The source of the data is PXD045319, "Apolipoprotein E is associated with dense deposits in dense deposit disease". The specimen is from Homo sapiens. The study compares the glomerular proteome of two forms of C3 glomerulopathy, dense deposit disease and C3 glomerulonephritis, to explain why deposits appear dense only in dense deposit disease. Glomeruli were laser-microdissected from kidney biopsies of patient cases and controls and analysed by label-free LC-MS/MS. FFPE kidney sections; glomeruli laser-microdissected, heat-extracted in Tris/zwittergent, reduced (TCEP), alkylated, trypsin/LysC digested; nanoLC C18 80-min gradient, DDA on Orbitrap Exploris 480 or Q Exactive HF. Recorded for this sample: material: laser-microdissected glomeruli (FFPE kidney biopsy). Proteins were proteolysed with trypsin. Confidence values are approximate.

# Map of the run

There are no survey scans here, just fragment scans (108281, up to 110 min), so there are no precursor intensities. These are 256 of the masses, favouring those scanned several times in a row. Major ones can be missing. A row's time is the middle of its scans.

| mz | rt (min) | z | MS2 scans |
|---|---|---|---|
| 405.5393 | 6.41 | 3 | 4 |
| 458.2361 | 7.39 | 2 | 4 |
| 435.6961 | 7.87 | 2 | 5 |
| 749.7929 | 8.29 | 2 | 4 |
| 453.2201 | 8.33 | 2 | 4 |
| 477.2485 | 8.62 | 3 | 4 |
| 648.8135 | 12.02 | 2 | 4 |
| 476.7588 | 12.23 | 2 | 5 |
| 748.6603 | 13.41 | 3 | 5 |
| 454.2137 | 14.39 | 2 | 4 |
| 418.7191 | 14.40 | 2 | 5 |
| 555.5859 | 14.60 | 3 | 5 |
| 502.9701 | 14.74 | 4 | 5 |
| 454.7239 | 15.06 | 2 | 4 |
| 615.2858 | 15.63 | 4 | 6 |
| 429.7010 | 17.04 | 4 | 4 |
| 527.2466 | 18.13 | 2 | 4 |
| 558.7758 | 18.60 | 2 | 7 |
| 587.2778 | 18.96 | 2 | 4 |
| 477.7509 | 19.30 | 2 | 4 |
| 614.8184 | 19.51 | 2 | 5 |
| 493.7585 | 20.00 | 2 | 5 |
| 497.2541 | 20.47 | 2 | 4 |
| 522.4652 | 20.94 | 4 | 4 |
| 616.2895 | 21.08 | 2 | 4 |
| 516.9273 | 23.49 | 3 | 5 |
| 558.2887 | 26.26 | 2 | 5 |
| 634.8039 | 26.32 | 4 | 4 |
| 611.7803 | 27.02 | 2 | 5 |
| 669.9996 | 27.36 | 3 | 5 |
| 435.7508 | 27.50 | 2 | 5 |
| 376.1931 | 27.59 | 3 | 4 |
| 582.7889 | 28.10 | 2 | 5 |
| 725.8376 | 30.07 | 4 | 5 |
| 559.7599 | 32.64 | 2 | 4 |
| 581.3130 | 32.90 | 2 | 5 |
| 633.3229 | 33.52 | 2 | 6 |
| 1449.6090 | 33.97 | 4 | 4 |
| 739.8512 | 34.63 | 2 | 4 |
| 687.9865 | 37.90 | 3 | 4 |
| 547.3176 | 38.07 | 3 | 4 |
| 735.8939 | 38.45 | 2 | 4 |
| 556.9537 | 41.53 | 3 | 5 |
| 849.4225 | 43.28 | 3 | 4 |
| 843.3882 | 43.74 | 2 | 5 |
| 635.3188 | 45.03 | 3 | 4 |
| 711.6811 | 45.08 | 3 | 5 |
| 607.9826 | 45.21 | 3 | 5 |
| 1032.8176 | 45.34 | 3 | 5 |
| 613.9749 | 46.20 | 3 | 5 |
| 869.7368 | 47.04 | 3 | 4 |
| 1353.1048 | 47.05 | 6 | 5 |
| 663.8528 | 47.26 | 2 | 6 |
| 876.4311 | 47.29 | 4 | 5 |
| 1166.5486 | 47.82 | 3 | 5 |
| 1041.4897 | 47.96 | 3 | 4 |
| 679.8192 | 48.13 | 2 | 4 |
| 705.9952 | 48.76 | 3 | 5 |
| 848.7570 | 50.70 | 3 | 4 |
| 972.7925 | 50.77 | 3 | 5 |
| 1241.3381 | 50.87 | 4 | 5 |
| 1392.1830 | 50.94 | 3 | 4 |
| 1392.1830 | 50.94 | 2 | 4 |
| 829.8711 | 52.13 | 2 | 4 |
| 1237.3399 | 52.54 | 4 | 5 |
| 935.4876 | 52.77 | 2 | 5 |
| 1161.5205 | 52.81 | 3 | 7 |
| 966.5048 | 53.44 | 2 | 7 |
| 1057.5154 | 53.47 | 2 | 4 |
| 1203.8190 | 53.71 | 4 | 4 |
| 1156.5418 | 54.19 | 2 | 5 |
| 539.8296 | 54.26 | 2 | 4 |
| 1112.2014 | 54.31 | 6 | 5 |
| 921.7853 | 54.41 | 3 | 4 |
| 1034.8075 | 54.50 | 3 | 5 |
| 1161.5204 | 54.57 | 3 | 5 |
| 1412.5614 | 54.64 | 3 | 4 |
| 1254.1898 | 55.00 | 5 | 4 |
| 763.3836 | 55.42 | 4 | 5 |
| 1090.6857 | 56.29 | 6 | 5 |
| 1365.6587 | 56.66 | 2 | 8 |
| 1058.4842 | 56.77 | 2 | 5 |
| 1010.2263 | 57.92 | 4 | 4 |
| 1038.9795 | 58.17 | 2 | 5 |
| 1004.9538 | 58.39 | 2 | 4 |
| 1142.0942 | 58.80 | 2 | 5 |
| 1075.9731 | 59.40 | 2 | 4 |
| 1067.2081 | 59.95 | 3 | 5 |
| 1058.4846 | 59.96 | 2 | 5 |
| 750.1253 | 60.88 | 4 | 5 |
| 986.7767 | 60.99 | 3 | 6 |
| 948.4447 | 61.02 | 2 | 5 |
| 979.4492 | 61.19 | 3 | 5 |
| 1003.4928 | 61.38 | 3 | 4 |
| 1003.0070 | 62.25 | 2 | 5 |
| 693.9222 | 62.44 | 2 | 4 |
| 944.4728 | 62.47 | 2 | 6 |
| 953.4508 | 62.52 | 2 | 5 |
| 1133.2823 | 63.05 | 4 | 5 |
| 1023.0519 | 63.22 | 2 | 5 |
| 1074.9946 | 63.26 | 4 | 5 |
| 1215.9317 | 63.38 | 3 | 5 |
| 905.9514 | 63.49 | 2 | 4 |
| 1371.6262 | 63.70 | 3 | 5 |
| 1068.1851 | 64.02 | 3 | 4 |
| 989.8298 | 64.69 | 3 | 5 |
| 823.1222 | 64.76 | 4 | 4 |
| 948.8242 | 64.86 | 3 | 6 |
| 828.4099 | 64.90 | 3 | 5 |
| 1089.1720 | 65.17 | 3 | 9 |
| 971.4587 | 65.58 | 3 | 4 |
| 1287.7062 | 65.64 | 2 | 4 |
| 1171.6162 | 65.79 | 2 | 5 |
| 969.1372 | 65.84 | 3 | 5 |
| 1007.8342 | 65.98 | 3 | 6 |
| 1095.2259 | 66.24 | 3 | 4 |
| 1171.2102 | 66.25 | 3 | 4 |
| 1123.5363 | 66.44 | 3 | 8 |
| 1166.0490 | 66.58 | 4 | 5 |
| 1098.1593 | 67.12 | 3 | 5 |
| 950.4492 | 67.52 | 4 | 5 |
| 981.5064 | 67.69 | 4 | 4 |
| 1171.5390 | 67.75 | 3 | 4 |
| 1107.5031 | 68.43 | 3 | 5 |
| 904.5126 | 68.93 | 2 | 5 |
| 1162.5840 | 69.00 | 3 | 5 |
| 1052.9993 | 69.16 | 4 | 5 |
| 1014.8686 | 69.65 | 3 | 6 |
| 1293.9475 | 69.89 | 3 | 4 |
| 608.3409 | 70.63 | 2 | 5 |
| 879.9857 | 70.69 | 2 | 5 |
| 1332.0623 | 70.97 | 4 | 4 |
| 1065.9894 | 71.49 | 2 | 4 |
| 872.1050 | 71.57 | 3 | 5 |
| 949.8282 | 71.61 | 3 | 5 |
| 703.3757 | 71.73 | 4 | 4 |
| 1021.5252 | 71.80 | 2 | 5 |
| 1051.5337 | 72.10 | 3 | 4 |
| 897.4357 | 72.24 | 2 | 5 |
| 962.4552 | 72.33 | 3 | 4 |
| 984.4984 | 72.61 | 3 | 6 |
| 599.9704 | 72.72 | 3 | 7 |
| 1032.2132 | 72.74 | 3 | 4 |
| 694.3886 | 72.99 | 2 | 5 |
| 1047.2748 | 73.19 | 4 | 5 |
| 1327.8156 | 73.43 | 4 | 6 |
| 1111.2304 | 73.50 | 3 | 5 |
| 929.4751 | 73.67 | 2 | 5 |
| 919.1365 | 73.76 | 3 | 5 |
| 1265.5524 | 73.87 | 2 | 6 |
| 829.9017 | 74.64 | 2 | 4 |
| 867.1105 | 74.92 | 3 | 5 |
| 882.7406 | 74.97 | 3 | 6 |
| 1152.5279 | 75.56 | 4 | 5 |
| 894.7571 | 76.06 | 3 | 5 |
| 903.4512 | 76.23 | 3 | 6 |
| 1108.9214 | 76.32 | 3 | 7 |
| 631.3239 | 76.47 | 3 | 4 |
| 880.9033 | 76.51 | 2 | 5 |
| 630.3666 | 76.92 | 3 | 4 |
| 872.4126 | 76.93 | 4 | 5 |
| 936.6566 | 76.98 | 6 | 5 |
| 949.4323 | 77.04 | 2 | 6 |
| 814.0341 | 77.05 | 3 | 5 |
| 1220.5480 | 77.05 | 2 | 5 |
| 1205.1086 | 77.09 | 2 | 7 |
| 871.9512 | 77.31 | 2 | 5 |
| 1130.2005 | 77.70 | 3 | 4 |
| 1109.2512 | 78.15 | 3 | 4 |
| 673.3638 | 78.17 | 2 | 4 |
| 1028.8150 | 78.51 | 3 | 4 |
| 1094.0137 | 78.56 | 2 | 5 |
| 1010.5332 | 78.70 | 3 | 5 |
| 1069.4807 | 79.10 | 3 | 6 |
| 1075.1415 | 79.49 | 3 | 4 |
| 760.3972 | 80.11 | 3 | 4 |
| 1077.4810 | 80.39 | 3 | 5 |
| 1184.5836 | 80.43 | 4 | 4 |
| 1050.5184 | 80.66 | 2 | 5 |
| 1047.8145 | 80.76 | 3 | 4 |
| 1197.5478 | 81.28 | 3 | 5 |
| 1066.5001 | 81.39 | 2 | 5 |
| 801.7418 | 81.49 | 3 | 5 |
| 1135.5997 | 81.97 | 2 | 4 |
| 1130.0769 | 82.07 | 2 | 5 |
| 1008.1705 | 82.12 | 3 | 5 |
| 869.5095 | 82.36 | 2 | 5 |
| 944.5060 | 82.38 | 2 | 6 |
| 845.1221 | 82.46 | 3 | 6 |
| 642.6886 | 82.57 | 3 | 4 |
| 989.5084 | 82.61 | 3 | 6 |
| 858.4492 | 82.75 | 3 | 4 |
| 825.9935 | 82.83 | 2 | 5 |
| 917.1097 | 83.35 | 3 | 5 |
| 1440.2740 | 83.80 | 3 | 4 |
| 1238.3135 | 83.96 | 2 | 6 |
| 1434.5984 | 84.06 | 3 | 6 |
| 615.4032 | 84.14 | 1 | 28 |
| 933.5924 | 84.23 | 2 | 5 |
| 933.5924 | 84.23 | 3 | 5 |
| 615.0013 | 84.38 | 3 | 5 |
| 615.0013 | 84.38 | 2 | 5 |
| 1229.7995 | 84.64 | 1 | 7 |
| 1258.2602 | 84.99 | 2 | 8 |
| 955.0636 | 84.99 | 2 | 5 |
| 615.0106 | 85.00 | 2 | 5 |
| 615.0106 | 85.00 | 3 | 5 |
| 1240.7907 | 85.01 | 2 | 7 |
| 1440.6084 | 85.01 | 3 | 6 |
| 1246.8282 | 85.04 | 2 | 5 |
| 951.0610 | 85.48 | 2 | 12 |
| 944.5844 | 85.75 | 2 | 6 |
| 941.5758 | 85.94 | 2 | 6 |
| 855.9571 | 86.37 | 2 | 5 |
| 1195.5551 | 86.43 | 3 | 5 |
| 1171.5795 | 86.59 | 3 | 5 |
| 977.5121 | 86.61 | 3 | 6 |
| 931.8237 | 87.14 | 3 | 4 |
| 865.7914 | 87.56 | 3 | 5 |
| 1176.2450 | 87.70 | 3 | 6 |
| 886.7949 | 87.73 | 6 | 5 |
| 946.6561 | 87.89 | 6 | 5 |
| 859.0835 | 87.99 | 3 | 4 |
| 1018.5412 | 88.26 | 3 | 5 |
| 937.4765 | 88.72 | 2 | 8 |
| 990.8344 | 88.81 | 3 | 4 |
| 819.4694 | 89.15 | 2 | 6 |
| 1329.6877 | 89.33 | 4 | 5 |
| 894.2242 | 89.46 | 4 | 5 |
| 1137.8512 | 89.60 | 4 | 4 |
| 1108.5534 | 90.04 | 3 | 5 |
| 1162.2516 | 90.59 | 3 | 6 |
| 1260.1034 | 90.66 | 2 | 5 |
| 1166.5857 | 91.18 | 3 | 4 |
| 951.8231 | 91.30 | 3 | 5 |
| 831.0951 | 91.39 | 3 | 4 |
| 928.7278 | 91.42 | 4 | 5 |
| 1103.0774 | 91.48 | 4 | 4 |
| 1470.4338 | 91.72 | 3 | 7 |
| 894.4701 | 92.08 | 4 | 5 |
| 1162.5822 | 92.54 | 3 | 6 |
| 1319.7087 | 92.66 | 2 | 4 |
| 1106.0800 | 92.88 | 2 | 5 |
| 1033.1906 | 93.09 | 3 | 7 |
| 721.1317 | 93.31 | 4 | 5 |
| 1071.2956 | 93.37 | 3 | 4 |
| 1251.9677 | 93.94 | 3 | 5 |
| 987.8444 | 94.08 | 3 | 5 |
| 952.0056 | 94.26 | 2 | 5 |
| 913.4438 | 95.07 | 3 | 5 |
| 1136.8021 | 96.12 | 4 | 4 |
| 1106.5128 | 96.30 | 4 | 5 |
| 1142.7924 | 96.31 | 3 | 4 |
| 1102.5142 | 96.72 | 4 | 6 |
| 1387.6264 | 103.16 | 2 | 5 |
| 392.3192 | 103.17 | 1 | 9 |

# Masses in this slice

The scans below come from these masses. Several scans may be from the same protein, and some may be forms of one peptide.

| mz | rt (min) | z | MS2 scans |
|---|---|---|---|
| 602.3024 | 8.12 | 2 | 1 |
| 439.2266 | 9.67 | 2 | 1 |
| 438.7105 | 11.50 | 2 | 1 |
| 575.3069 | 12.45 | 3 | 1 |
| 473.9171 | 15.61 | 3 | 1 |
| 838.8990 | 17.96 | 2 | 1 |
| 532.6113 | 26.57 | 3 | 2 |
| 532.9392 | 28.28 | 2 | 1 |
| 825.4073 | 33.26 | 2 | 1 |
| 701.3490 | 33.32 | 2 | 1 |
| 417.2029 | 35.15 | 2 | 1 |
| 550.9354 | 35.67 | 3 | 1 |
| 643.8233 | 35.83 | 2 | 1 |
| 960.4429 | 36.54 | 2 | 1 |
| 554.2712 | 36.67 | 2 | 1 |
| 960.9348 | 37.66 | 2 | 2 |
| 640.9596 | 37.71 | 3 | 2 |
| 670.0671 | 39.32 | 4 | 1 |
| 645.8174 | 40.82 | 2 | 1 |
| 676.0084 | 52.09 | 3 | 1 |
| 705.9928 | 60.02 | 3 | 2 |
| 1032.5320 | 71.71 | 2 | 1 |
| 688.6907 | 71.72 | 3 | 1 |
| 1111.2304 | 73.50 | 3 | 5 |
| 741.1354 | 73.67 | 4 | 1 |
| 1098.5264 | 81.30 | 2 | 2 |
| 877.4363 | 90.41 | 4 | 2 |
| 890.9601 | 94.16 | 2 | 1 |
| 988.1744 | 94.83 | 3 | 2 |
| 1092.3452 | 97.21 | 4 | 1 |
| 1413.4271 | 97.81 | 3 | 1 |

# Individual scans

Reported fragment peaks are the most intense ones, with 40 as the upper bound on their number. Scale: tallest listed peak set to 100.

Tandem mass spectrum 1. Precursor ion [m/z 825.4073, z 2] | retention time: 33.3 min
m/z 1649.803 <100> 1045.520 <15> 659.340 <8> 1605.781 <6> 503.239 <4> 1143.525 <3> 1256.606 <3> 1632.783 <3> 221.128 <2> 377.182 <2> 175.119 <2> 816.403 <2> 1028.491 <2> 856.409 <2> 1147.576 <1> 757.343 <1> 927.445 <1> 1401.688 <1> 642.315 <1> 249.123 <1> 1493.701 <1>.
Proposed peptide: TFQLDTAVDRPC[Carbamidomethyl]AR (0.90)
Fragment assignments: 175.119 y1 | 221.128 a2 | 249.123 b2 | 377.182 b3 | 503.239 y4 | 642.315 y5-NH3 | 659.340 y5 | 757.343 y6-NH3 | 816.403 precursor-H2O 2+ | 856.409 y7-NH3 | 927.445 y8-NH3 | 1028.491 y9-NH3 | 1045.520 y9 | 1143.525 y10-NH3 | 1147.576 b10 | 1256.606 y11-NH3 | 1401.688 y12 | 1649.803 precursor

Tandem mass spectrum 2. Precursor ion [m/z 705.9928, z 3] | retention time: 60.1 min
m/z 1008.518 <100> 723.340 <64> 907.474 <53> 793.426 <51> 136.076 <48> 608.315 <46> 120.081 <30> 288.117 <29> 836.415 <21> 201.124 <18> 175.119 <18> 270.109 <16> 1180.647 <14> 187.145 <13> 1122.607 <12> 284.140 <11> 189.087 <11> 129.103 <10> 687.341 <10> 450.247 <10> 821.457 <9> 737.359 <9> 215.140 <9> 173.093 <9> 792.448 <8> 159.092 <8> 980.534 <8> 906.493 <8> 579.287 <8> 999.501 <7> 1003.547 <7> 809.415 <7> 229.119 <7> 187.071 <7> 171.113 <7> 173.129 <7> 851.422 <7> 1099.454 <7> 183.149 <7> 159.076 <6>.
Proposed peptide: STGDPWLTDGSYLDGTGFAR (0.90)
Fragment assignments: 120.081 F immonium | 136.076 Y immonium | 159.092 W immonium | 175.119 y1 | 189.087 b2 | 270.109 internal-GDP | 450.247 y4 | 608.315 y6 | 723.340 y7 | 999.501 y9

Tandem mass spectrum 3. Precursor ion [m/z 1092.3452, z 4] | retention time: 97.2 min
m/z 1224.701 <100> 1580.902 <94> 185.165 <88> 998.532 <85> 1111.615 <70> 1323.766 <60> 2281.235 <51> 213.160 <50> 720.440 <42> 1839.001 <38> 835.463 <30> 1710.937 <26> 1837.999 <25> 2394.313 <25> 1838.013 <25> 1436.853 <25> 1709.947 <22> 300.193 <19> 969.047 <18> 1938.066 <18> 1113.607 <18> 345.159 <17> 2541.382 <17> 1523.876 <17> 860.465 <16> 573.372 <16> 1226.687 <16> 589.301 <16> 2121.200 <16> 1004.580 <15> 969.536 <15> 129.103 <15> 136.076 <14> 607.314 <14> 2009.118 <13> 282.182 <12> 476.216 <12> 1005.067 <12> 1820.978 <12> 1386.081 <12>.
Proposed peptide: LVSYSGVLFFLKQQSQFLC[Carbamidomethyl]LAVQEGSLVLLYDFGAGLKK (0.99)
Fragment assignments: 129.103 y1-H2O | 136.076 Y immonium | 185.165 a2 | 213.160 b2 | 282.182 b3-H2O | 300.193 b3 | 345.159 internal-C[Carbamidomethyl]LA | 573.372 y6 | 589.301 b6-H2O | 607.314 b6 | 720.440 y7 | 835.463 y8 | 969.047 y18 2+ | 998.532 y9 | 1111.615 y10 | 1113.607 b10 | 1224.701 y11 | 1226.687 b11 | 1323.766 y12 | 1436.853 y13 | 1523.876 y14 | 1580.902 y15 | 1709.947 y16 | 1710.937 y16 isotope | 1820.978 y17-NH3 | 1837.999 y17 | 1839.001 y17 isotope | 2121.200 y20 | 2281.235 y21 | 2394.313 y22 | 2541.382 y23

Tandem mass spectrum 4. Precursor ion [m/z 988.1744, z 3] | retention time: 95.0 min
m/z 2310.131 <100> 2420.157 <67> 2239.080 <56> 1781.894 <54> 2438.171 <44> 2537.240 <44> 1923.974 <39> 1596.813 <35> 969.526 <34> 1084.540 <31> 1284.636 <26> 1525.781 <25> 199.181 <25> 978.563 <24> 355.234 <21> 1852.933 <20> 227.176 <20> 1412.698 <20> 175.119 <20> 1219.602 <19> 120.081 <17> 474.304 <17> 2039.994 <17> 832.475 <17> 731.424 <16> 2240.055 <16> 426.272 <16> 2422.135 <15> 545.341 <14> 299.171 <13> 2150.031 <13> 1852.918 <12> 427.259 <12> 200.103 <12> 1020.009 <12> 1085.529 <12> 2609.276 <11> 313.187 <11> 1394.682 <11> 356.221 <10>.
Proposed peptide: ILQAVQAAEDAAGQALQQ[Deamidated]ADHTWATVVR (0.85)
Fragment assignments: 175.119 y1 | 199.181 a2 | 200.103 internal-QA | 227.176 b2 | 299.171 internal-QAV | 313.187 internal-LQA | 355.234 b3 | 426.272 b4 | 474.304 y4 | 545.341 y5 | 731.424 y6 | 832.475 y7 | 969.526 y8 | 1020.009 y19 2+ | 1219.602 y23 2+ | 1284.636 y11 | 1412.698 y12 | 1525.781 y13 | 1596.813 y14 | 1781.894 y16 | 1852.933 y17 | 1923.974 y18 | 2150.031 y20-H2O | 2239.080 y21 | 2310.131 y22 | 2420.157 y23-H2O | 2438.171 y23 | 2537.240 y24

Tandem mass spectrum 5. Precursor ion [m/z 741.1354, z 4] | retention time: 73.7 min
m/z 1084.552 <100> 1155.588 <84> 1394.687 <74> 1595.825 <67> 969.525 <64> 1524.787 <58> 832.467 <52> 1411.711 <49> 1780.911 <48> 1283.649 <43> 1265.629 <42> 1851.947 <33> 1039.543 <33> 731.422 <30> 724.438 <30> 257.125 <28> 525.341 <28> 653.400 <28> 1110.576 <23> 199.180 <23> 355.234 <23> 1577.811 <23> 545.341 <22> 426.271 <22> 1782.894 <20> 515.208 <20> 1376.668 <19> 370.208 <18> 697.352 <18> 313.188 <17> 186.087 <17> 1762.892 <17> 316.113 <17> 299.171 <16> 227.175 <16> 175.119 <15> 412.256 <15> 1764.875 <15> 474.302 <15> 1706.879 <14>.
Relative to scan 4, this peptide measures about 0.99 Da lighter. Shared peaks include that scan's b3, b4, y1, y4, y5, y6, y7 and y8. Moved by the same mass: scan 4's y11 to 1283.649, y12 to 1411.711, y13 to 1524.787, y14 to 1595.825, y16 to 1780.911.
Proposed peptide: ILQAVQAAEDAAGQALQQADHTWATVVR (0.99)
Fragment assignments: 175.119 y1 | 186.087 internal-GQ | 199.180 a2 | 227.175 b2 | 257.125 internal-QQ | 299.171 internal-QAV | 313.188 internal-LQA | 316.113 internal-AED | 355.234 b3 | 370.208 internal-LQQ | 412.256 internal-LQAV | 426.271 b4 | 474.302 y4 | 525.341 b5 | 545.341 y5 | 653.400 b6 | 697.352 y12-H2O 2+ | 724.438 b7 | 731.422 y6 | 832.467 y7 | 969.525 y8 | 1039.543 b10 | 1084.552 y9 | 1110.576 b11 | 1155.588 y10 | 1265.629 y11-H2O | 1283.649 y11 | 1394.687 y12-NH3 | 1411.711 y12 | 1524.787 y13 | 1577.811 y14-H2O | 1595.825 y14 | 1762.892 y16-H2O | 1780.911 y16 | 1851.947 y17

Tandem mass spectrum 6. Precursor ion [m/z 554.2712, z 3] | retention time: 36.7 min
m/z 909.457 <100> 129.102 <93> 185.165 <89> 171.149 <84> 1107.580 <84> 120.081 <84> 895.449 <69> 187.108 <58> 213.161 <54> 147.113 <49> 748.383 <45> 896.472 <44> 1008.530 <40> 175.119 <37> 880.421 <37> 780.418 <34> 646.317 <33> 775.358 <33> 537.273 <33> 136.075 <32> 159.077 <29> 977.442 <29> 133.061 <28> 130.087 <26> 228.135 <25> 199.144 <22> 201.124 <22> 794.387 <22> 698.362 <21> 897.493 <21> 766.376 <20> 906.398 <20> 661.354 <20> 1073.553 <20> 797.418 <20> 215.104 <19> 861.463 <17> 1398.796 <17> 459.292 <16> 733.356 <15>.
Proposed peptide: VQSQLQAMQ[Deamidated]ENVER (0.90)
Fragment assignments: 175.119 y1 | 228.135 b2 | 646.317 y5 | 775.358 y6 | 906.398 y7 | 977.442 y8

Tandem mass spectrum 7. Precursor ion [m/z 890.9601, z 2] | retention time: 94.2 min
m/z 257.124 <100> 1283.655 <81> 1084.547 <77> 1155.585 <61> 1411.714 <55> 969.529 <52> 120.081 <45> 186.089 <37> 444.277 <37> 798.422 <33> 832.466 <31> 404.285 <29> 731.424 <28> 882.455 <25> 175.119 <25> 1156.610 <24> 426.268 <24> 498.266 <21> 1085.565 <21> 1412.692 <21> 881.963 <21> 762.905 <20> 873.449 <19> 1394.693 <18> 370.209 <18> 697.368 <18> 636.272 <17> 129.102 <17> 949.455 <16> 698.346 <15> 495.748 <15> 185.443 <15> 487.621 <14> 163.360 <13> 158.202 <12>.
Against scan 5, the neutral mass is about 1180.61 Da lighter. Recurring here: that scan's y1, y6, y7, y8, y9, y10, y11 and y12.
Proposed peptide: GQALQQADHTWATVVR (0.99)
Fragment assignments: 175.119 y1 | 186.089 b2 | 257.124 b3 | 370.209 b4 | 498.266 b5 | 697.368 b7 | 731.424 y6 | 762.905 y13 2+ | 798.422 y14 2+ | 832.466 y7 | 881.963 precursor-H2O 2+ | 882.455 precursor-NH3 2+ | 949.455 b9 | 969.529 y8 | 1084.547 y9 | 1155.585 y10 | 1283.655 y11 | 1394.693 y12-NH3 | 1411.714 y12

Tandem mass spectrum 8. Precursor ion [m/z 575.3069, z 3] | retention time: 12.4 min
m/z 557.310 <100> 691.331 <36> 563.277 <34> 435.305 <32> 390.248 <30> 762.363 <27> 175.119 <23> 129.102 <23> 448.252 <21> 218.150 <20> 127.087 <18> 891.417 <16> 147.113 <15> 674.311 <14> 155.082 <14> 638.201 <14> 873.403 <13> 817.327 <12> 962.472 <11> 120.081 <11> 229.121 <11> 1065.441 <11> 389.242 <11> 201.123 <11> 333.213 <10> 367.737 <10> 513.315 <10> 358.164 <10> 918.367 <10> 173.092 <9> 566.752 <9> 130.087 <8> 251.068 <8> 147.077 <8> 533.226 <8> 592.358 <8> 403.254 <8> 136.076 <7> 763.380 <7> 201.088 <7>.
Proposed peptide: IAHAKAVAAEAQDTATR (0.99)
Fragment assignments: 175.119 y1 | 448.252 y4 | 563.277 y5 | 592.358 b6 | 674.311 y6-NH3 | 691.331 y6 | 762.363 y7 | 873.403 y8-H2O | 891.417 y8

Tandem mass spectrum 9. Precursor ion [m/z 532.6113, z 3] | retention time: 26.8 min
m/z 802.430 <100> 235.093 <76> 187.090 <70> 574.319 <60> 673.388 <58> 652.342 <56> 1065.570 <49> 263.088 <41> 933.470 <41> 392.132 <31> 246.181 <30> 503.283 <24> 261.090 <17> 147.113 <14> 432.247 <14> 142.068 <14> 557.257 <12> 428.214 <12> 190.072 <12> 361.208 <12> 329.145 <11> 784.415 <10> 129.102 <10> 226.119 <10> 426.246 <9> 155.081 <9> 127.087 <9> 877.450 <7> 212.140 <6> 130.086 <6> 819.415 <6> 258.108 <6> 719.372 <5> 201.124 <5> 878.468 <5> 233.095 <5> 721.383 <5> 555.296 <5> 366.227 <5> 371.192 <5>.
Proposed peptide: GPPPELQPQPEGPPR (0.90)
Fragment assignments: 127.087 a2 | 155.081 b2 | 426.246 y4 | 555.296 y5 | 652.342 y6 | 719.372 b7 | 721.383 y13 2+ | 877.450 y8
Another precursor seems to contribute: MMEVAAADVK/2 at m/z 532.76, with 147.113 y1 | 246.181 y2 | 263.088 b2 | 361.208 y3 | 392.132 b3 | 432.247 y4 | 503.283 y5 | 574.319 y6 | 673.388 y7 | 802.430 y8 | 933.470 y9

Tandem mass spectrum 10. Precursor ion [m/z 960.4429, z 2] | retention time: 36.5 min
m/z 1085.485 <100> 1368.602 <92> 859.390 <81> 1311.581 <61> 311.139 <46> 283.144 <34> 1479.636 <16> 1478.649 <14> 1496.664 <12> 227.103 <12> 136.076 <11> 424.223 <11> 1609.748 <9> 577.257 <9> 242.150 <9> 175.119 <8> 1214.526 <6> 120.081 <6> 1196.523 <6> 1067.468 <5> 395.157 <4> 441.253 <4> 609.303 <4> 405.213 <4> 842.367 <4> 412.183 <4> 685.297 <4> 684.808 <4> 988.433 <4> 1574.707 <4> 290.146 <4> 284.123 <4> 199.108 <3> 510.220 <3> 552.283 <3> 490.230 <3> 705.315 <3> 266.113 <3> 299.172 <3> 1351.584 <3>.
Proposed peptide: FYLQGPEPEPGQGTEDR (0.99)
Fragment assignments: 120.081 F immonium | 136.076 Y immonium | 175.119 y1 | 199.108 internal-PE-CO | 227.103 internal-PE | 242.150 internal-LQ | 266.113 internal-GPE-H2O | 283.144 a2 | 284.123 internal-GPE | 290.146 y2 | 299.172 internal-LQG | 311.139 b2 | 405.213 internal-YLQ | 412.183 internal-QGPE | 424.223 b3 | 552.283 b4 | 577.257 y5 | 609.303 b5 | 684.808 y13 2+ | 705.315 y6 | 842.367 y8-NH3 | 859.390 y8 | 988.433 y9 | 1067.468 y10-H2O | 1085.485 y10 | 1196.523 y11-H2O | 1214.526 y11 | 1311.581 y12 | 1351.584 y13-NH3 | 1368.602 y13 | 1478.649 y14-H2O | 1479.636 y14-NH3 | 1496.664 y14 | 1609.748 y15

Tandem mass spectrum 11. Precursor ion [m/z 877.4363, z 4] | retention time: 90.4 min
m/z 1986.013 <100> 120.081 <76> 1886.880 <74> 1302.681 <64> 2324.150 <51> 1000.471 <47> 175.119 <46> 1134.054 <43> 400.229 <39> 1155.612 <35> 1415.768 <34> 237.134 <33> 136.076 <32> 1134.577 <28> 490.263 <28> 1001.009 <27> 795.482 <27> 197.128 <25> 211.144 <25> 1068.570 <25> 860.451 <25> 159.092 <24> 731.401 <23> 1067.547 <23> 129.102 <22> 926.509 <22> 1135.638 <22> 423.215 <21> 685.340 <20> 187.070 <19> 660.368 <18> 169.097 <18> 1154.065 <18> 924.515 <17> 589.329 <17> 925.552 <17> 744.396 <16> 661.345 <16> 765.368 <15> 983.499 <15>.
Proposed peptide: VHWVYQLGEAGPAVLSIDEDIGEQFAAVSLDR with a sodium ion in place of a proton (+21.982 Da) (unlocalised) (0.40)
Fragment assignments: 120.081 F immonium | 136.076 Y immonium | 159.092 W immonium | 169.097 internal-PA | 175.119 y1 | 187.070 internal-GE | 237.134 b2 | 423.215 b3 | 490.263 y4 | 589.329 y5 | 660.368 y6 | 685.340 b5 | 731.401 y7 | 860.451 y8-H2O | 983.499 b8 | 1000.471 y18 2+ | 1134.054 y21 2+ | 1154.065 y22-NH3 2+ | 1886.880 y17 | 2324.150 y22

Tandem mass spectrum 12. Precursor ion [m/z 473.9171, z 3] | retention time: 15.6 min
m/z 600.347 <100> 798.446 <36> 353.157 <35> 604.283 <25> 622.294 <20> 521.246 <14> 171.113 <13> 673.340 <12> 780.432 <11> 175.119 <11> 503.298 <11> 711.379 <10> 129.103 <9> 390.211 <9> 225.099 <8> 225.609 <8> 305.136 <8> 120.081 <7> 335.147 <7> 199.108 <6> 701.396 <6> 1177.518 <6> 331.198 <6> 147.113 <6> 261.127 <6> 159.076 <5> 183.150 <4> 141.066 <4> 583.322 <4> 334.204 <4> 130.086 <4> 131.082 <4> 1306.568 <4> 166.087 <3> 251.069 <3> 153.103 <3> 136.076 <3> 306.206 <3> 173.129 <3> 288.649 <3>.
Proposed peptide: HSQPATPTPLQSR (0.99)
Fragment assignments: 171.113 internal-TP-CO | 175.119 y1 | 199.108 internal-TP | 225.099 b2 | 225.609 b4 2+ | 261.127 b5 2+ | 335.147 b3-H2O | 353.157 b3 | 390.211 y3 | 503.298 y4 | 521.246 b5 | 583.322 y5-NH3 | 600.347 y5 | 604.283 b6-H2O | 622.294 b6 | 701.396 y6 | 780.432 y7-H2O | 798.446 y7

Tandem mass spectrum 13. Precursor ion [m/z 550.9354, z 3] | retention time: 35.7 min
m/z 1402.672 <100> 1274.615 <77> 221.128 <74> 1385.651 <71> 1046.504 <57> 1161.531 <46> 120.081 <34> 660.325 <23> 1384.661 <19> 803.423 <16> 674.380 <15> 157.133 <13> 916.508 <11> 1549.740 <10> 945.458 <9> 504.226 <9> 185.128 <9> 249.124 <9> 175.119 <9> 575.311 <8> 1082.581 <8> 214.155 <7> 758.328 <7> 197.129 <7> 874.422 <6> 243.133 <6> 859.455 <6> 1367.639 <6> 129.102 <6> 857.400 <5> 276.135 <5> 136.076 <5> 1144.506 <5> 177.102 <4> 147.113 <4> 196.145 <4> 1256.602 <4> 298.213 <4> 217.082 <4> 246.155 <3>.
Proposed peptide: no peptide assigned

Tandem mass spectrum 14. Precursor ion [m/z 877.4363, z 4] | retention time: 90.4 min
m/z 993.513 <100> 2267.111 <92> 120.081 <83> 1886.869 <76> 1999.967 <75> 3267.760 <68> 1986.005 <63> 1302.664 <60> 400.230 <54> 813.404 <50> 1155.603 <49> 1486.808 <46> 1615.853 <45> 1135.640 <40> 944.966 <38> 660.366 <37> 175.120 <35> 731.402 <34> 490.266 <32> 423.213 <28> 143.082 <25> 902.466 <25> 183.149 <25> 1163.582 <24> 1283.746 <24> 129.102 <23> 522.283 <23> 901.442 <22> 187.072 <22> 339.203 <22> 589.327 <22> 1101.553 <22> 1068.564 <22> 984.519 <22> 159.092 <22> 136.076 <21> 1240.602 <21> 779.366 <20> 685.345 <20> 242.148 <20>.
Proposed peptide: VHWVYQLGEAGPAVLSIDEDIGEQFAAVSLDR and a sodium ion in place of a proton (+21.982 Da), position not fixed by the fragments (0.40)
Fragment assignments: 120.081 F immonium | 136.076 Y immonium | 143.082 internal-AA | 159.092 W immonium | 175.120 y1 | 187.072 internal-GE | 242.148 internal-QL | 423.213 b3 | 490.266 y4 | 522.283 b4 | 589.327 y5 | 660.366 y6 | 685.345 b5 | 731.402 y7 | 813.404 b6 | 902.466 b17-NH3 2+ | 1240.602 b11 | 1886.869 y17 | 1999.967 y18 | 2267.111 y21

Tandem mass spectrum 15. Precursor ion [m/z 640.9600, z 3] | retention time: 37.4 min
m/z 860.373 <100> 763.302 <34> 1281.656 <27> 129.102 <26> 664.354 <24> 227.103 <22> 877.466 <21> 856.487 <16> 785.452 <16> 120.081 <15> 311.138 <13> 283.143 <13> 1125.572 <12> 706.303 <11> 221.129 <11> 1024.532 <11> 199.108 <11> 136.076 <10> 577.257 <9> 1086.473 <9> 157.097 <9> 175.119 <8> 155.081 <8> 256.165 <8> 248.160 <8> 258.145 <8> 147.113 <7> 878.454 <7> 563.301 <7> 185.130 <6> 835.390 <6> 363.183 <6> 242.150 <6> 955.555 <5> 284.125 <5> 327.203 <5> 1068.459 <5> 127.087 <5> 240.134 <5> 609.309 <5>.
Relative to scan 10, the neutral mass is about 0.99 Da heavier. Recurring here: scan 10's b2, b5, y1 and y5. Shifted by that mass: scan 10's y6 to 706.303, y8 to 860.373, y10 to 1086.473.
Proposed peptide: FYLQGPEPEPGQ[Deamidated]GTEDR (0.90)
Fragment assignments: 120.081 F immonium | 136.076 Y immonium | 175.119 y1 | 283.143 a2 | 284.125 internal-GPE | 311.138 b2 | 577.257 y5 | 609.309 b5 | 706.303 y6 | 835.390 b7 | 860.373 y8 | 1068.459 y10-H2O | 1086.473 y10

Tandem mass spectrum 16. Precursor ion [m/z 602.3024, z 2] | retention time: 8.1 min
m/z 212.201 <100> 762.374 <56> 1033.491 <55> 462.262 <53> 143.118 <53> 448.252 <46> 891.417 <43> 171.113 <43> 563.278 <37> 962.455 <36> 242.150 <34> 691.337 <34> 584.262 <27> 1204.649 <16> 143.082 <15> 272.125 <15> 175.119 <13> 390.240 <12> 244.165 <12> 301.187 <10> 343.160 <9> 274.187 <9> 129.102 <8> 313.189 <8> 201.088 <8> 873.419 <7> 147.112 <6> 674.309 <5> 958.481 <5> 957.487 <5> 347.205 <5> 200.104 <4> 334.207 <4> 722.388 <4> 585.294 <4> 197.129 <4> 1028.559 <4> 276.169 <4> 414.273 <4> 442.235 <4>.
Compared with scan 8, this peptide measures about 520.31 Da lighter. Recurring here: scan 8's y1, y4, y5, y6, y7 and y8.
Proposed peptide: AVAAEAQDTATR (0.99)
Fragment assignments: 143.082 internal-AA | 143.118 a2 | 171.113 b2 | 175.119 y1 | 200.104 internal-AQ | 201.088 internal-AE | 242.150 b3 | 272.125 internal-AAE | 276.169 y2 | 313.189 b4 | 343.160 internal-AAEA | 347.205 y3 | 442.235 b5 | 448.252 y4 | 563.278 y5 | 674.309 y6-NH3 | 691.337 y6 | 762.374 y7 | 891.417 y8 | 962.455 y9 | 1033.491 y10

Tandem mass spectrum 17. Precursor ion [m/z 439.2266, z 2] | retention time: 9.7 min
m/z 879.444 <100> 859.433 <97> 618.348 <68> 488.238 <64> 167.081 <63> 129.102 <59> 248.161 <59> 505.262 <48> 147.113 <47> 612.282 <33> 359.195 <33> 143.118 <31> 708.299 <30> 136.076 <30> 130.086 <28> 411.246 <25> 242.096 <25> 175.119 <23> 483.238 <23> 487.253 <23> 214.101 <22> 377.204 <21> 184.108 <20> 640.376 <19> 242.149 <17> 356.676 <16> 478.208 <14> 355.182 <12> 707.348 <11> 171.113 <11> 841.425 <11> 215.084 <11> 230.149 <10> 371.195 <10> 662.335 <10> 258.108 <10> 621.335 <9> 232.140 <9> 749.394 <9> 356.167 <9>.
Proposed peptide: QMIQETK (0.99)
Fragment assignments: 129.102 y1-H2O | 130.086 y1-NH3 | 147.113 y1 | 230.149 y2-H2O | 242.096 b2-H2O | 242.149 internal-IQ | 248.161 y2 | 258.108 internal-QE | 355.182 b3-H2O | 356.167 b3-NH3 | 359.195 y3-H2O | 371.195 internal-IQE | 377.204 y3 | 483.238 b4-H2O | 487.253 y4-H2O | 488.238 y4-NH3 | 505.262 y4 | 612.282 b5-H2O | 618.348 y5 | 749.394 y6

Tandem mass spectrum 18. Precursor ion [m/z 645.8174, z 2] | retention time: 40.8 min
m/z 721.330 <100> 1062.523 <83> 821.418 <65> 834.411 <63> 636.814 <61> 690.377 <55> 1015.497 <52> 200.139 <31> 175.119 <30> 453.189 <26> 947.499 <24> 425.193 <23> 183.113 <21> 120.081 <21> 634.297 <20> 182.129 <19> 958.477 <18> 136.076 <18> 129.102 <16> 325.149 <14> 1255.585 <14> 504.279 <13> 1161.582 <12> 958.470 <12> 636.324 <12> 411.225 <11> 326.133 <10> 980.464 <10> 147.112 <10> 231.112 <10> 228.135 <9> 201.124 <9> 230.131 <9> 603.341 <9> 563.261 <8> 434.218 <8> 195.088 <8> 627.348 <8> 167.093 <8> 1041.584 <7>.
Proposed peptide: QFGHMSVTVER (0.99)
Fragment assignments: 120.081 F immonium | 175.119 y1 | 453.189 b4-NH3 | 504.279 y4 | 603.341 y5 | 636.814 precursor-H2O 2+ | 690.377 y6 | 821.418 y7 | 958.477 y8 | 1015.497 y9

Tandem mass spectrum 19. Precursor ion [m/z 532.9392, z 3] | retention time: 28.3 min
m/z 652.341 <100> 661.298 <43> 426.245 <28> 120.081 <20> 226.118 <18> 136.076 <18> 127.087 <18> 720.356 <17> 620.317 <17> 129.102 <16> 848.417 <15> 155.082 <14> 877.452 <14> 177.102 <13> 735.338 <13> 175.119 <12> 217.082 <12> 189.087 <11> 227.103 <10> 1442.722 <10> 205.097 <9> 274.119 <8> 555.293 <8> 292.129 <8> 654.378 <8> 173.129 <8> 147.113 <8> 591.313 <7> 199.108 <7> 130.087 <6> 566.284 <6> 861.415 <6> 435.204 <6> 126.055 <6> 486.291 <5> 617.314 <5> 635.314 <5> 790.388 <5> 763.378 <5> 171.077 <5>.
Against scan 9, the neutral mass is about 0.98 Da heavier. Recurring here: that scan's b2, y4, y5, y6 and y8. Shifted by that mass: scan 9's b7 to 720.356.
Proposed peptide: GPPPELQ[Deamidated]PQPEGPPR (0.98)
Fragment assignments: 127.087 a2 | 155.082 b2 | 175.119 y1 | 199.108 internal-PE-CO | 226.118 internal-PQ | 227.103 internal-PE | 426.245 y4 | 555.293 y5 | 566.284 internal-PPELQ[Deamidated] | 591.313 b6 | 635.314 y6-NH3 | 652.341 y6 | 720.356 b7 | 763.378 y7-NH3 | 877.452 y8 | 1442.722 y13

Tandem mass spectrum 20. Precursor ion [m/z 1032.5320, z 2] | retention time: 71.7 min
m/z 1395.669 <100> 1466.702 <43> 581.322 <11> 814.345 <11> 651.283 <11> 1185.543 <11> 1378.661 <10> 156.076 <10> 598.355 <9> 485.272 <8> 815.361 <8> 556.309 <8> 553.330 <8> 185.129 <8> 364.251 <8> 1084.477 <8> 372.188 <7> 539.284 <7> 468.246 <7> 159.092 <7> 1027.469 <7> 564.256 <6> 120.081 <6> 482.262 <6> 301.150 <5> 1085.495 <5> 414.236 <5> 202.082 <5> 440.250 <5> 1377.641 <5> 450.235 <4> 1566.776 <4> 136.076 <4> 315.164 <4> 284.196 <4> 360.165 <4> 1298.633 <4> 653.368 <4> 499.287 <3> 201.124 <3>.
Proposed peptide: LALSNVAPLTGNVYSGFGFH (0.99)
Fragment assignments: 120.081 F immonium | 136.076 Y immonium | 156.076 y1 | 185.129 b2 | 201.124 internal-LS | 202.082 internal-SN | 301.150 internal-SNV | 315.164 internal-LSN | 360.165 y3 | 372.188 internal-SNVA | 414.236 internal-LSNV | 482.262 b5-NH3 | 499.287 b5 | 564.256 y5 | 581.322 b6-NH3 | 598.355 b6 | 651.283 y6 | 814.345 y7 | 1027.469 y9 | 1084.477 y10 | 1185.543 y11 | 1298.633 y12 | 1377.641 y13-H2O | 1378.661 y13-NH3 | 1395.669 y13 | 1466.702 y14

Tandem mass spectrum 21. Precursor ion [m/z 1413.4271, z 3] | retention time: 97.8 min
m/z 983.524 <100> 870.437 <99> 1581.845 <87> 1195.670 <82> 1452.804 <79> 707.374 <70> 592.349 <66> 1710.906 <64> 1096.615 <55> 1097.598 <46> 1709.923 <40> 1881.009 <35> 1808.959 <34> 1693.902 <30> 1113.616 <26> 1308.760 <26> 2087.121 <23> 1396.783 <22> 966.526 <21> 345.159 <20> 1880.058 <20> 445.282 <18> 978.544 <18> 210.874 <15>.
Against scan 3, this peptide measures about 128.09 Da lighter. Shared peaks include that scan's b10. Moved by the same mass: that scan's y6 to 445.282 (y5 here), y7 to 592.349 (y6 here), y8 to 707.374 (y7 here), y9 to 870.437 (y8 here), y10 to 983.524 (y9 here).
Proposed peptide: LVSYSGVLFFLKQQSQFLC[Carbamidomethyl]LAVQEGSLVLLYDFGAGLK (0.90)
Fragment assignments: 345.159 internal-C[Carbamidomethyl]LA | 445.282 y5 | 592.349 y6 | 707.374 y7 | 870.437 y8 | 966.526 b9 | 983.524 y9 | 1096.615 y10 | 1113.616 b10 | 1195.670 y11 | 1308.760 y12 | 1452.804 y14 | 1581.845 y15 | 1709.923 y16 | 1808.959 y17

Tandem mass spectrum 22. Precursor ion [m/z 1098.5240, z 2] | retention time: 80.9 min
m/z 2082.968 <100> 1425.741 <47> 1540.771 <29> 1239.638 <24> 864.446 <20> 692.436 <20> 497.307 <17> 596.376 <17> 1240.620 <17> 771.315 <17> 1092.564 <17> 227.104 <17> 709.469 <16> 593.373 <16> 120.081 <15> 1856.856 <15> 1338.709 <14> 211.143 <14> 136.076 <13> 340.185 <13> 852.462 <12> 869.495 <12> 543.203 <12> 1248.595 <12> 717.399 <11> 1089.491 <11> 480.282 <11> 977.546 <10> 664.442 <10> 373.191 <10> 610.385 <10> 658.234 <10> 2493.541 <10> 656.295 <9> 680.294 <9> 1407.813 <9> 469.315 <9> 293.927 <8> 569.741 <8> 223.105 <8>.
Proposed peptide: IPESGGDN[Deamidated]SVFDIFELTGAAR (0.99)
Fragment assignments: 120.081 F immonium | 211.143 b2 | 227.104 internal-PE | 340.185 b3 | 543.203 internal-PESGGD | 656.295 b7 | 717.399 y7 | 771.315 b8 | 864.446 y8 | 977.546 y9 | 1092.564 y10 | 1239.638 y11 | 1338.709 y12 | 1425.741 y13 | 1540.771 y14 | 1856.856 y18 | 2082.968 y20

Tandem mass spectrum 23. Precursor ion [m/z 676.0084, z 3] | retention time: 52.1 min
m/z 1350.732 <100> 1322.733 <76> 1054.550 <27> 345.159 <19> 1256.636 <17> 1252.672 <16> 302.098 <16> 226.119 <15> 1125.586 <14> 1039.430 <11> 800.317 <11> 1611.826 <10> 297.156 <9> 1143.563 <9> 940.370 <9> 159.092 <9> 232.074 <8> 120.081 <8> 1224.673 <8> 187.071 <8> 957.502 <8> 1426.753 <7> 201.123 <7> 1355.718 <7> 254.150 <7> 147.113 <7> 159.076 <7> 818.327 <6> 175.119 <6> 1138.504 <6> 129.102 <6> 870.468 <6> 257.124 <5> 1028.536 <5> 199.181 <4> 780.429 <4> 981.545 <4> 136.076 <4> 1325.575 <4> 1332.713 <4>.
Proposed peptide: GQ[Deamidated]DLGQAVLDAGHSVSTLEK (0.98)
Fragment assignments: 129.102 y1-H2O | 147.113 y1 | 159.076 a2 | 187.071 b2 | 302.098 b3 | 957.502 y9 | 1028.536 y10 | 1143.563 y11 | 1256.636 y12 | 1355.718 y13 | 1426.753 y14 | 1611.826 y16

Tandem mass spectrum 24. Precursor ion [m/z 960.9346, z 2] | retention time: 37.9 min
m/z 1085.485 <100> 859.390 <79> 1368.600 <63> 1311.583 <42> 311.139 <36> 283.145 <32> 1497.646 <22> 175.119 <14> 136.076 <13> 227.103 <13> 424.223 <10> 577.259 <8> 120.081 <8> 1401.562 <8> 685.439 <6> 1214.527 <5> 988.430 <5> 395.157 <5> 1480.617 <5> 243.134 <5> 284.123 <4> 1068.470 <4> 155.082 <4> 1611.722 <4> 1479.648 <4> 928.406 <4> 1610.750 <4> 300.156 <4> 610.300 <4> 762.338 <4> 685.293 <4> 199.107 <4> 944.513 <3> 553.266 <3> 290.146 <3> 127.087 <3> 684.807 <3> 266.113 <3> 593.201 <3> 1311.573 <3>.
The same neutral mass as scan 15, at another charge. A modification may sit on another residue here, which would move the fragments between the two sites. Shared peaks include that scan's b2, y1 and y5.
Proposed peptide: FYLQ[Deamidated]GPEPEPGQGTEDR (0.99)
Fragment assignments: 120.081 F immonium | 127.087 internal-GP-CO | 136.076 Y immonium | 155.082 internal-GP | 175.119 y1 | 199.107 internal-PE-CO | 227.103 internal-PE | 243.134 internal-LQ[Deamidated] | 283.145 a2 | 284.123 internal-Q[Deamidated]GP | 290.146 y2 | 300.156 internal-LQ[Deamidated]G | 311.139 b2 | 424.223 b3 | 553.266 b4 | 577.259 y5 | 684.807 y13 2+ | 762.338 y7 | 859.390 y8 | 988.430 y9 | 1085.485 y10 | 1214.527 y11 | 1311.583 y12 | 1368.600 y13 | 1479.648 y14-H2O | 1480.617 y14-NH3 | 1497.646 y14

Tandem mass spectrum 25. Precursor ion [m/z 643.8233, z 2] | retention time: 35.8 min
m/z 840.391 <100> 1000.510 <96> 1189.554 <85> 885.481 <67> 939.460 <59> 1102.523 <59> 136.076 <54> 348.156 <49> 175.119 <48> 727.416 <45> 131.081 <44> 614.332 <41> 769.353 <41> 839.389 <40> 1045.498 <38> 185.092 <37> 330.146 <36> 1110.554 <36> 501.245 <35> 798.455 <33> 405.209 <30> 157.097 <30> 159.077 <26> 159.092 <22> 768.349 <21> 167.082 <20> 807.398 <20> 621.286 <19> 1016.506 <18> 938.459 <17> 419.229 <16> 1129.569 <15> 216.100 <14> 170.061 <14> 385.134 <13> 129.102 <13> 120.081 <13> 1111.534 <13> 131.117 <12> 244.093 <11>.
Proposed peptide: SAQDSALLYYR (0.99)
Fragment assignments: 131.081 a2 | 136.076 Y immonium | 159.077 b2 | 175.119 y1 | 385.134 b4-NH3 | 501.245 y3 | 614.332 y4 | 727.416 y5 | 798.455 y6 | 885.481 y7 | 1000.510 y8 | 1110.554 y9-H2O | 1111.534 y9-NH3

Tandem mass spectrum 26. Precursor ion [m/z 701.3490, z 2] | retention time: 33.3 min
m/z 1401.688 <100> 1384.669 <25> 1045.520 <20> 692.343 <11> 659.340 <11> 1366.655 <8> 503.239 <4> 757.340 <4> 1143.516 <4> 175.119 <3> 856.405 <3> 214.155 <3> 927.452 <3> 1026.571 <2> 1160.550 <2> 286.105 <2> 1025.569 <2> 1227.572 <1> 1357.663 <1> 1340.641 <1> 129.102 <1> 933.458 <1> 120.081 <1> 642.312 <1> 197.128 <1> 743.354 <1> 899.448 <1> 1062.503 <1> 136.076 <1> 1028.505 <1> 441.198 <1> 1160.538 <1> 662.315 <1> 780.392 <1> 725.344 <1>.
Against scan 1, the neutral mass is about 248.12 Da lighter. The peaks in common include scan 1's y1, y4, y5 and y9. Moved by the same mass: that scan's b10 to 899.448 (b8 here).
Proposed peptide: QLDTAVDRPC[Carbamidomethyl]AR (0.90)
Fragment assignments: 175.119 y1 | 214.155 a2 | 441.198 b4-NH3 | 503.239 y4 | 642.312 y5-NH3 | 659.340 y5 | 692.343 precursor-H2O 2+ | 725.344 b7-H2O | 743.354 b7 | 757.340 y6-NH3 | 856.405 y7-NH3 | 899.448 b8 | 927.452 y8-NH3 | 1045.520 y9 | 1143.516 y10-NH3 | 1160.550 y10 | 1227.572 b11 | 1401.688 precursor

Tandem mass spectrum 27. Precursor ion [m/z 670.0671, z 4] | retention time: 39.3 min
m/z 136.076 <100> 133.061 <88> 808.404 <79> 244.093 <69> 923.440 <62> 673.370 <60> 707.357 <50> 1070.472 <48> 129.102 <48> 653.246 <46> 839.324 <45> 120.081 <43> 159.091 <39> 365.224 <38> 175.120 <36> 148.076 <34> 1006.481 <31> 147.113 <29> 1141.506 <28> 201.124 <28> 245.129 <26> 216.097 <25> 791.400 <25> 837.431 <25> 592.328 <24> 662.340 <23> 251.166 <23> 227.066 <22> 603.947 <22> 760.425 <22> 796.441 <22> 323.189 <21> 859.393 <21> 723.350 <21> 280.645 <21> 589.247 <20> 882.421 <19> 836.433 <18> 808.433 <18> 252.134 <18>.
Proposed peptide: DQLEAHIQAAQAM[Oxidation]LAM[Oxidation]DTDETSKK (0.90)
Fragment assignments: 129.102 y1-H2O | 147.113 y1 | 216.097 a2 | 227.066 b2-NH3 | 244.093 b2 | 592.328 y5 | 707.357 y6 | 808.404 y7 | 923.440 y8 | 1070.472 y9 | 1141.506 y10

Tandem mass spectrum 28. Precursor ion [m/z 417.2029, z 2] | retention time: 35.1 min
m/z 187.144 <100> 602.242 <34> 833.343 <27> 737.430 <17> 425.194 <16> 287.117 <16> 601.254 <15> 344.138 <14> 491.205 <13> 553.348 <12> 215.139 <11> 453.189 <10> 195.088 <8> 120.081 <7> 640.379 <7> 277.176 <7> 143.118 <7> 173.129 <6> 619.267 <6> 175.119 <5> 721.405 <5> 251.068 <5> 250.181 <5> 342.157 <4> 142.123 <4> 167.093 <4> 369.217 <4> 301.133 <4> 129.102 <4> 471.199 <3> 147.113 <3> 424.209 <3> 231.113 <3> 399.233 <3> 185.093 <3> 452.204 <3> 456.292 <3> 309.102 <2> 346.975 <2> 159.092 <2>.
Proposed peptide: TLQFGHM (0.95)
Fragment assignments: 120.081 F immonium | 167.093 internal-GH-CO | 187.144 a2 | 195.088 internal-GH | 215.139 b2 | 287.117 y2 | 342.157 internal-FGH | 344.138 y3 | 491.205 y4 | 602.242 y5-NH3 | 619.267 y5

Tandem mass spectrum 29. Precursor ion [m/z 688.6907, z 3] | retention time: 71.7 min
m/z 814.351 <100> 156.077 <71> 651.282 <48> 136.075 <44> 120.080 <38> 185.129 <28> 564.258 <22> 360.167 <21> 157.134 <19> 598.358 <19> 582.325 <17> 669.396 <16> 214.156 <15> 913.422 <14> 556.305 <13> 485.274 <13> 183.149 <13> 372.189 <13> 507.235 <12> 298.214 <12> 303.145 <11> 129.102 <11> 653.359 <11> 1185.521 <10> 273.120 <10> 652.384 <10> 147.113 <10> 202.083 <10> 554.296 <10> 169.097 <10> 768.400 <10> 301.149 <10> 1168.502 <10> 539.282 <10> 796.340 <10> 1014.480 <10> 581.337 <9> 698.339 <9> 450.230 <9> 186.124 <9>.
The same neutral mass as scan 20, at another charge and at about the same time. Shared peaks include that scan's b2, b6, y1, y3, y5, y6, y7 and y11.
Proposed peptide: LALSNVAPLTGNVYSGFGFH (0.99)
Fragment assignments: 120.080 F immonium | 136.075 Y immonium | 156.077 y1 | 157.134 a2 | 169.097 internal-AP | 185.129 b2 | 202.083 internal-SN | 273.120 internal-TGN | 298.214 b3 | 301.149 internal-SNV | 303.145 y2 | 360.167 y3 | 372.189 internal-SNVA | 507.235 y4 | 564.258 y5 | 582.325 internal-PLTGNV | 598.358 b6 | 651.282 y6 | 669.396 b7 | 698.339 y13 2+ | 796.340 y7-H2O | 814.351 y7 | 913.422 y8 | 1168.502 y11-NH3 | 1185.521 y11

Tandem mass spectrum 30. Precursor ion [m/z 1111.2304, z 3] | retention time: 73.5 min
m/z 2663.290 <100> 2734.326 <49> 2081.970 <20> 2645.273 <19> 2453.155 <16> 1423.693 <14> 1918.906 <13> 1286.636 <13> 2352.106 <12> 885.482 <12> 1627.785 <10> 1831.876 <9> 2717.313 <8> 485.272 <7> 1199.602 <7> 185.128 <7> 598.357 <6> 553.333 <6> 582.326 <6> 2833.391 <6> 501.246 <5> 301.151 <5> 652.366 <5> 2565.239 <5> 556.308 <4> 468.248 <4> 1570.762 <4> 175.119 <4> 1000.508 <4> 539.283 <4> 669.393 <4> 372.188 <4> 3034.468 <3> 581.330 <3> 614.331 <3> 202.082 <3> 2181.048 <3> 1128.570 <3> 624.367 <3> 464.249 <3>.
Against scan 29, this peptide measures about 1267.62 Da heavier. Shared peaks include that scan's b2, b6 and b7. Shifted by that mass: scan 29's y1 to 1423.693 (y12 here), y2 to 1570.762 (y13 here), y3 to 1627.785 (y14 here), y5 to 1831.876 (y16 here), y6 to 1918.906 (y17 here).
Proposed peptide: LALSNVAPLTGNVYSGFGFHSAQDSALLYYR (0.99)
Fragment assignments: 175.119 y1 | 185.128 b2 | 202.082 internal-SN | 301.151 internal-SNV | 372.188 internal-SNVA | 501.246 y3 | 581.330 b6-NH3 | 582.326 internal-PLTGNV | 598.357 b6 | 614.331 y4 | 652.366 b7-NH3 | 669.393 b7 | 885.482 y7 | 1000.508 y8 | 1128.570 y9 | 1199.602 y10 | 1286.636 y11 | 1423.693 y12 | 1570.762 y13 | 1627.785 y14 | 1831.876 y16 | 1918.906 y17 | 2081.970 y18 | 2181.048 y19 | 2352.106 y21 | 2453.155 y22 | 2645.273 y24-H2O | 2663.290 y24 | 2717.313 y25-NH3 | 2734.326 y25 | 2833.391 y26 | 3034.468 y28

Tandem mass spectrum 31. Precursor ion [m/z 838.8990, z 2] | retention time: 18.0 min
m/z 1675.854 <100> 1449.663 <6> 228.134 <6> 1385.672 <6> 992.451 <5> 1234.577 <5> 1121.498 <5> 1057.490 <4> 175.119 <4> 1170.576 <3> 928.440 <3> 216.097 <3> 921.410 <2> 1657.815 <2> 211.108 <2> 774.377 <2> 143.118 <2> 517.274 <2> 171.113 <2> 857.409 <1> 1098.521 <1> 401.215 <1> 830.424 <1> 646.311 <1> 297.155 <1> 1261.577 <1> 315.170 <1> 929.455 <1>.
Against scan 6, the neutral mass is about 15.99 Da heavier. Shared peaks include scan 6's b2, y1 and y5.
Proposed peptide: VQSQLQ[Deamidated]AM[Oxidation]QENVER (0.99)
Fragment assignments: 175.119 y1 | 211.108 b2-NH3 | 228.134 b2 | 297.155 b3-H2O | 315.170 b3 | 517.274 y4 | 646.311 y5 | 774.377 y6 | 857.409 y7-CH4SO | 921.410 y7 | 992.451 y8 | 1057.490 y9-CH4SO | 1121.498 y9 | 1170.576 y10-CH4SO | 1234.577 y10 | 1385.672 y12-CH4SO | 1449.663 y12

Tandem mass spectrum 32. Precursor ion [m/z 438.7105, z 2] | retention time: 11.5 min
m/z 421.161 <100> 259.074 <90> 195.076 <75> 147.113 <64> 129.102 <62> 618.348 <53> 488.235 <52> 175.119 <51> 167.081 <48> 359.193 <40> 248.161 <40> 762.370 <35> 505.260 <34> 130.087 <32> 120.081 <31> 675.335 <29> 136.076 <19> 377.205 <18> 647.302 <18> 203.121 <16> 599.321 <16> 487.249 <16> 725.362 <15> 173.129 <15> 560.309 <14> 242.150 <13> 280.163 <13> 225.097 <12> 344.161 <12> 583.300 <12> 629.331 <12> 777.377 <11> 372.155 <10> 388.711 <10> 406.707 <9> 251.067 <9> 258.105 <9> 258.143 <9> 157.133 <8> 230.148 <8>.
Compared with scan 17, the neutral mass is about 1.03 Da lighter. Recurring here: scan 17's y1, y2, y3, y4 and y5.
Proposed peptide: [Gln->pyro-Glu]-QM[Oxidation]IQETK (0.99)
Fragment assignments: 129.102 y1-H2O | 130.087 y1-NH3 | 147.113 y1 | 195.076 b2-CH4SO | 230.148 y2-H2O | 242.150 internal-IQ | 248.161 y2 | 259.074 b2 | 344.161 a3 | 359.193 y3-H2O | 372.155 b3 | 377.205 y3 | 487.249 y4-H2O | 488.235 y4-NH3 | 505.260 y4 | 618.348 y5

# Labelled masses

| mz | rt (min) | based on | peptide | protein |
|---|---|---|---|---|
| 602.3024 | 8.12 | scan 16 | AVAAEAQDTATR | LAMA5 |
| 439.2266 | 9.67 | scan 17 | QMIQETK | LAMA5 |
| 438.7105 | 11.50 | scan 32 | [Gln->pyro-Glu]-QM[Oxidation]IQETK | LAMA5 |
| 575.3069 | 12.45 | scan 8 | IAHAKAVAAEAQDTATR | LAMA5 |
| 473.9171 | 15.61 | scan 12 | HSQPATPTPLQSR | PDLIM7 |
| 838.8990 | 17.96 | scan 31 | VQSQLQ[Deamidated]AM[Oxidation]QENVER | LAMA5 |
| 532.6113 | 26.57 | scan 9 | GPPPELQPQPEGPPR | LAMA5 |
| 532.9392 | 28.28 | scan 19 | GPPPELQ[Deamidated]PQPEGPPR | LAMA5 |
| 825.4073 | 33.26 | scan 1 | TFQLDTAVDRPC[Carbamidomethyl]AR | LAMA5 |
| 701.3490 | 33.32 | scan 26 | QLDTAVDRPC[Carbamidomethyl]AR | LAMA5 |
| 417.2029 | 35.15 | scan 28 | TLQFGHM | LAMA5 |
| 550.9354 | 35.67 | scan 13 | unassigned | - |
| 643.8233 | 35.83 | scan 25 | SAQDSALLYYR | LAMA5 |
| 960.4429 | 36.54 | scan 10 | FYLQGPEPEPGQGTEDR | LAMA5 |
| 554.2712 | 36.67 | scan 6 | VQSQLQAMQ[Deamidated]ENVER | LAMA5 |
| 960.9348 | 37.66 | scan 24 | FYLQ[Deamidated]GPEPEPGQGTEDR | LAMA5 |
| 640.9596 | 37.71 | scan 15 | FYLQGPEPEPGQ[Deamidated]GTEDR | LAMA5 |
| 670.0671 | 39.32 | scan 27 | DQLEAHIQAAQAM[Oxidation]LAM[Oxidation]DTDETSKK | LAMA5 |
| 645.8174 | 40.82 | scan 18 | QFGHMSVTVER | LAMA5 |
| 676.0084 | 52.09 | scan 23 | GQ[Deamidated]DLGQAVLDAGHSVSTLEK | LAMA5 |
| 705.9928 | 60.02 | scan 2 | STGDPWLTDGSYLDGTGFAR | LAMA5 |
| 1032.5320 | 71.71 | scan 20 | LALSNVAPLTGNVYSGFGFH | LAMA5 |
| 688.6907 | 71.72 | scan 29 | LALSNVAPLTGNVYSGFGFH | LAMA5 |
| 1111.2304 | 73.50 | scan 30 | LALSNVAPLTGNVYSGFGFHSAQDSALLYYR | LAMA5 |
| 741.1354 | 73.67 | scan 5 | ILQAVQAAEDAAGQALQQADHTWATVVR | LAMA5 |
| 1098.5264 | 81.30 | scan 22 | IPESGGDN[Deamidated]SVFDIFELTGAAR | THBS1 |
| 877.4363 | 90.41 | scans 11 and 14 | VHWVYQLGEAGPAVLSIDEDIGEQFAAVSLDR plus a sodium ion in place of a proton (+21.982 Da), site not determined (only a guess) | LAMA5, if the peptide is right |
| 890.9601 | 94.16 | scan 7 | GQALQQADHTWATVVR | LAMA5 |
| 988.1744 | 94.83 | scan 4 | ILQAVQAAEDAAGQALQQ[Deamidated]ADHTWATVVR | LAMA5 |
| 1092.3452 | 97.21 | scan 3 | LVSYSGVLFFLKQQSQFLC[Carbamidomethyl]LAVQEGSLVLLYDFGAGLKK | LAMA5 |
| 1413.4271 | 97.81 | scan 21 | LVSYSGVLFFLKQQSQFLC[Carbamidomethyl]LAVQEGSLVLLYDFGAGLK | LAMA5 |

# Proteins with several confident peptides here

- Scans 1, 2, 3, 4, 5, 6, 7, 8, 9, 10, 15, 16, 17, 18, 19, 20, 21, 23, 24, 25, 26, 27, 28, 29, 30, 31 and 32: 20 peptides of Laminin subunit alpha-5 (LAMA5, O15230). These scans cover residues 2528-2555, 2605-2659, 2669-2688, 2764-2780, 2836-2855, 2918-2931, 2934-2953, 2972-3010, 3135-3165 and 3229-3243 of its 3695 residues. Scans 11 and 14 may belong here too.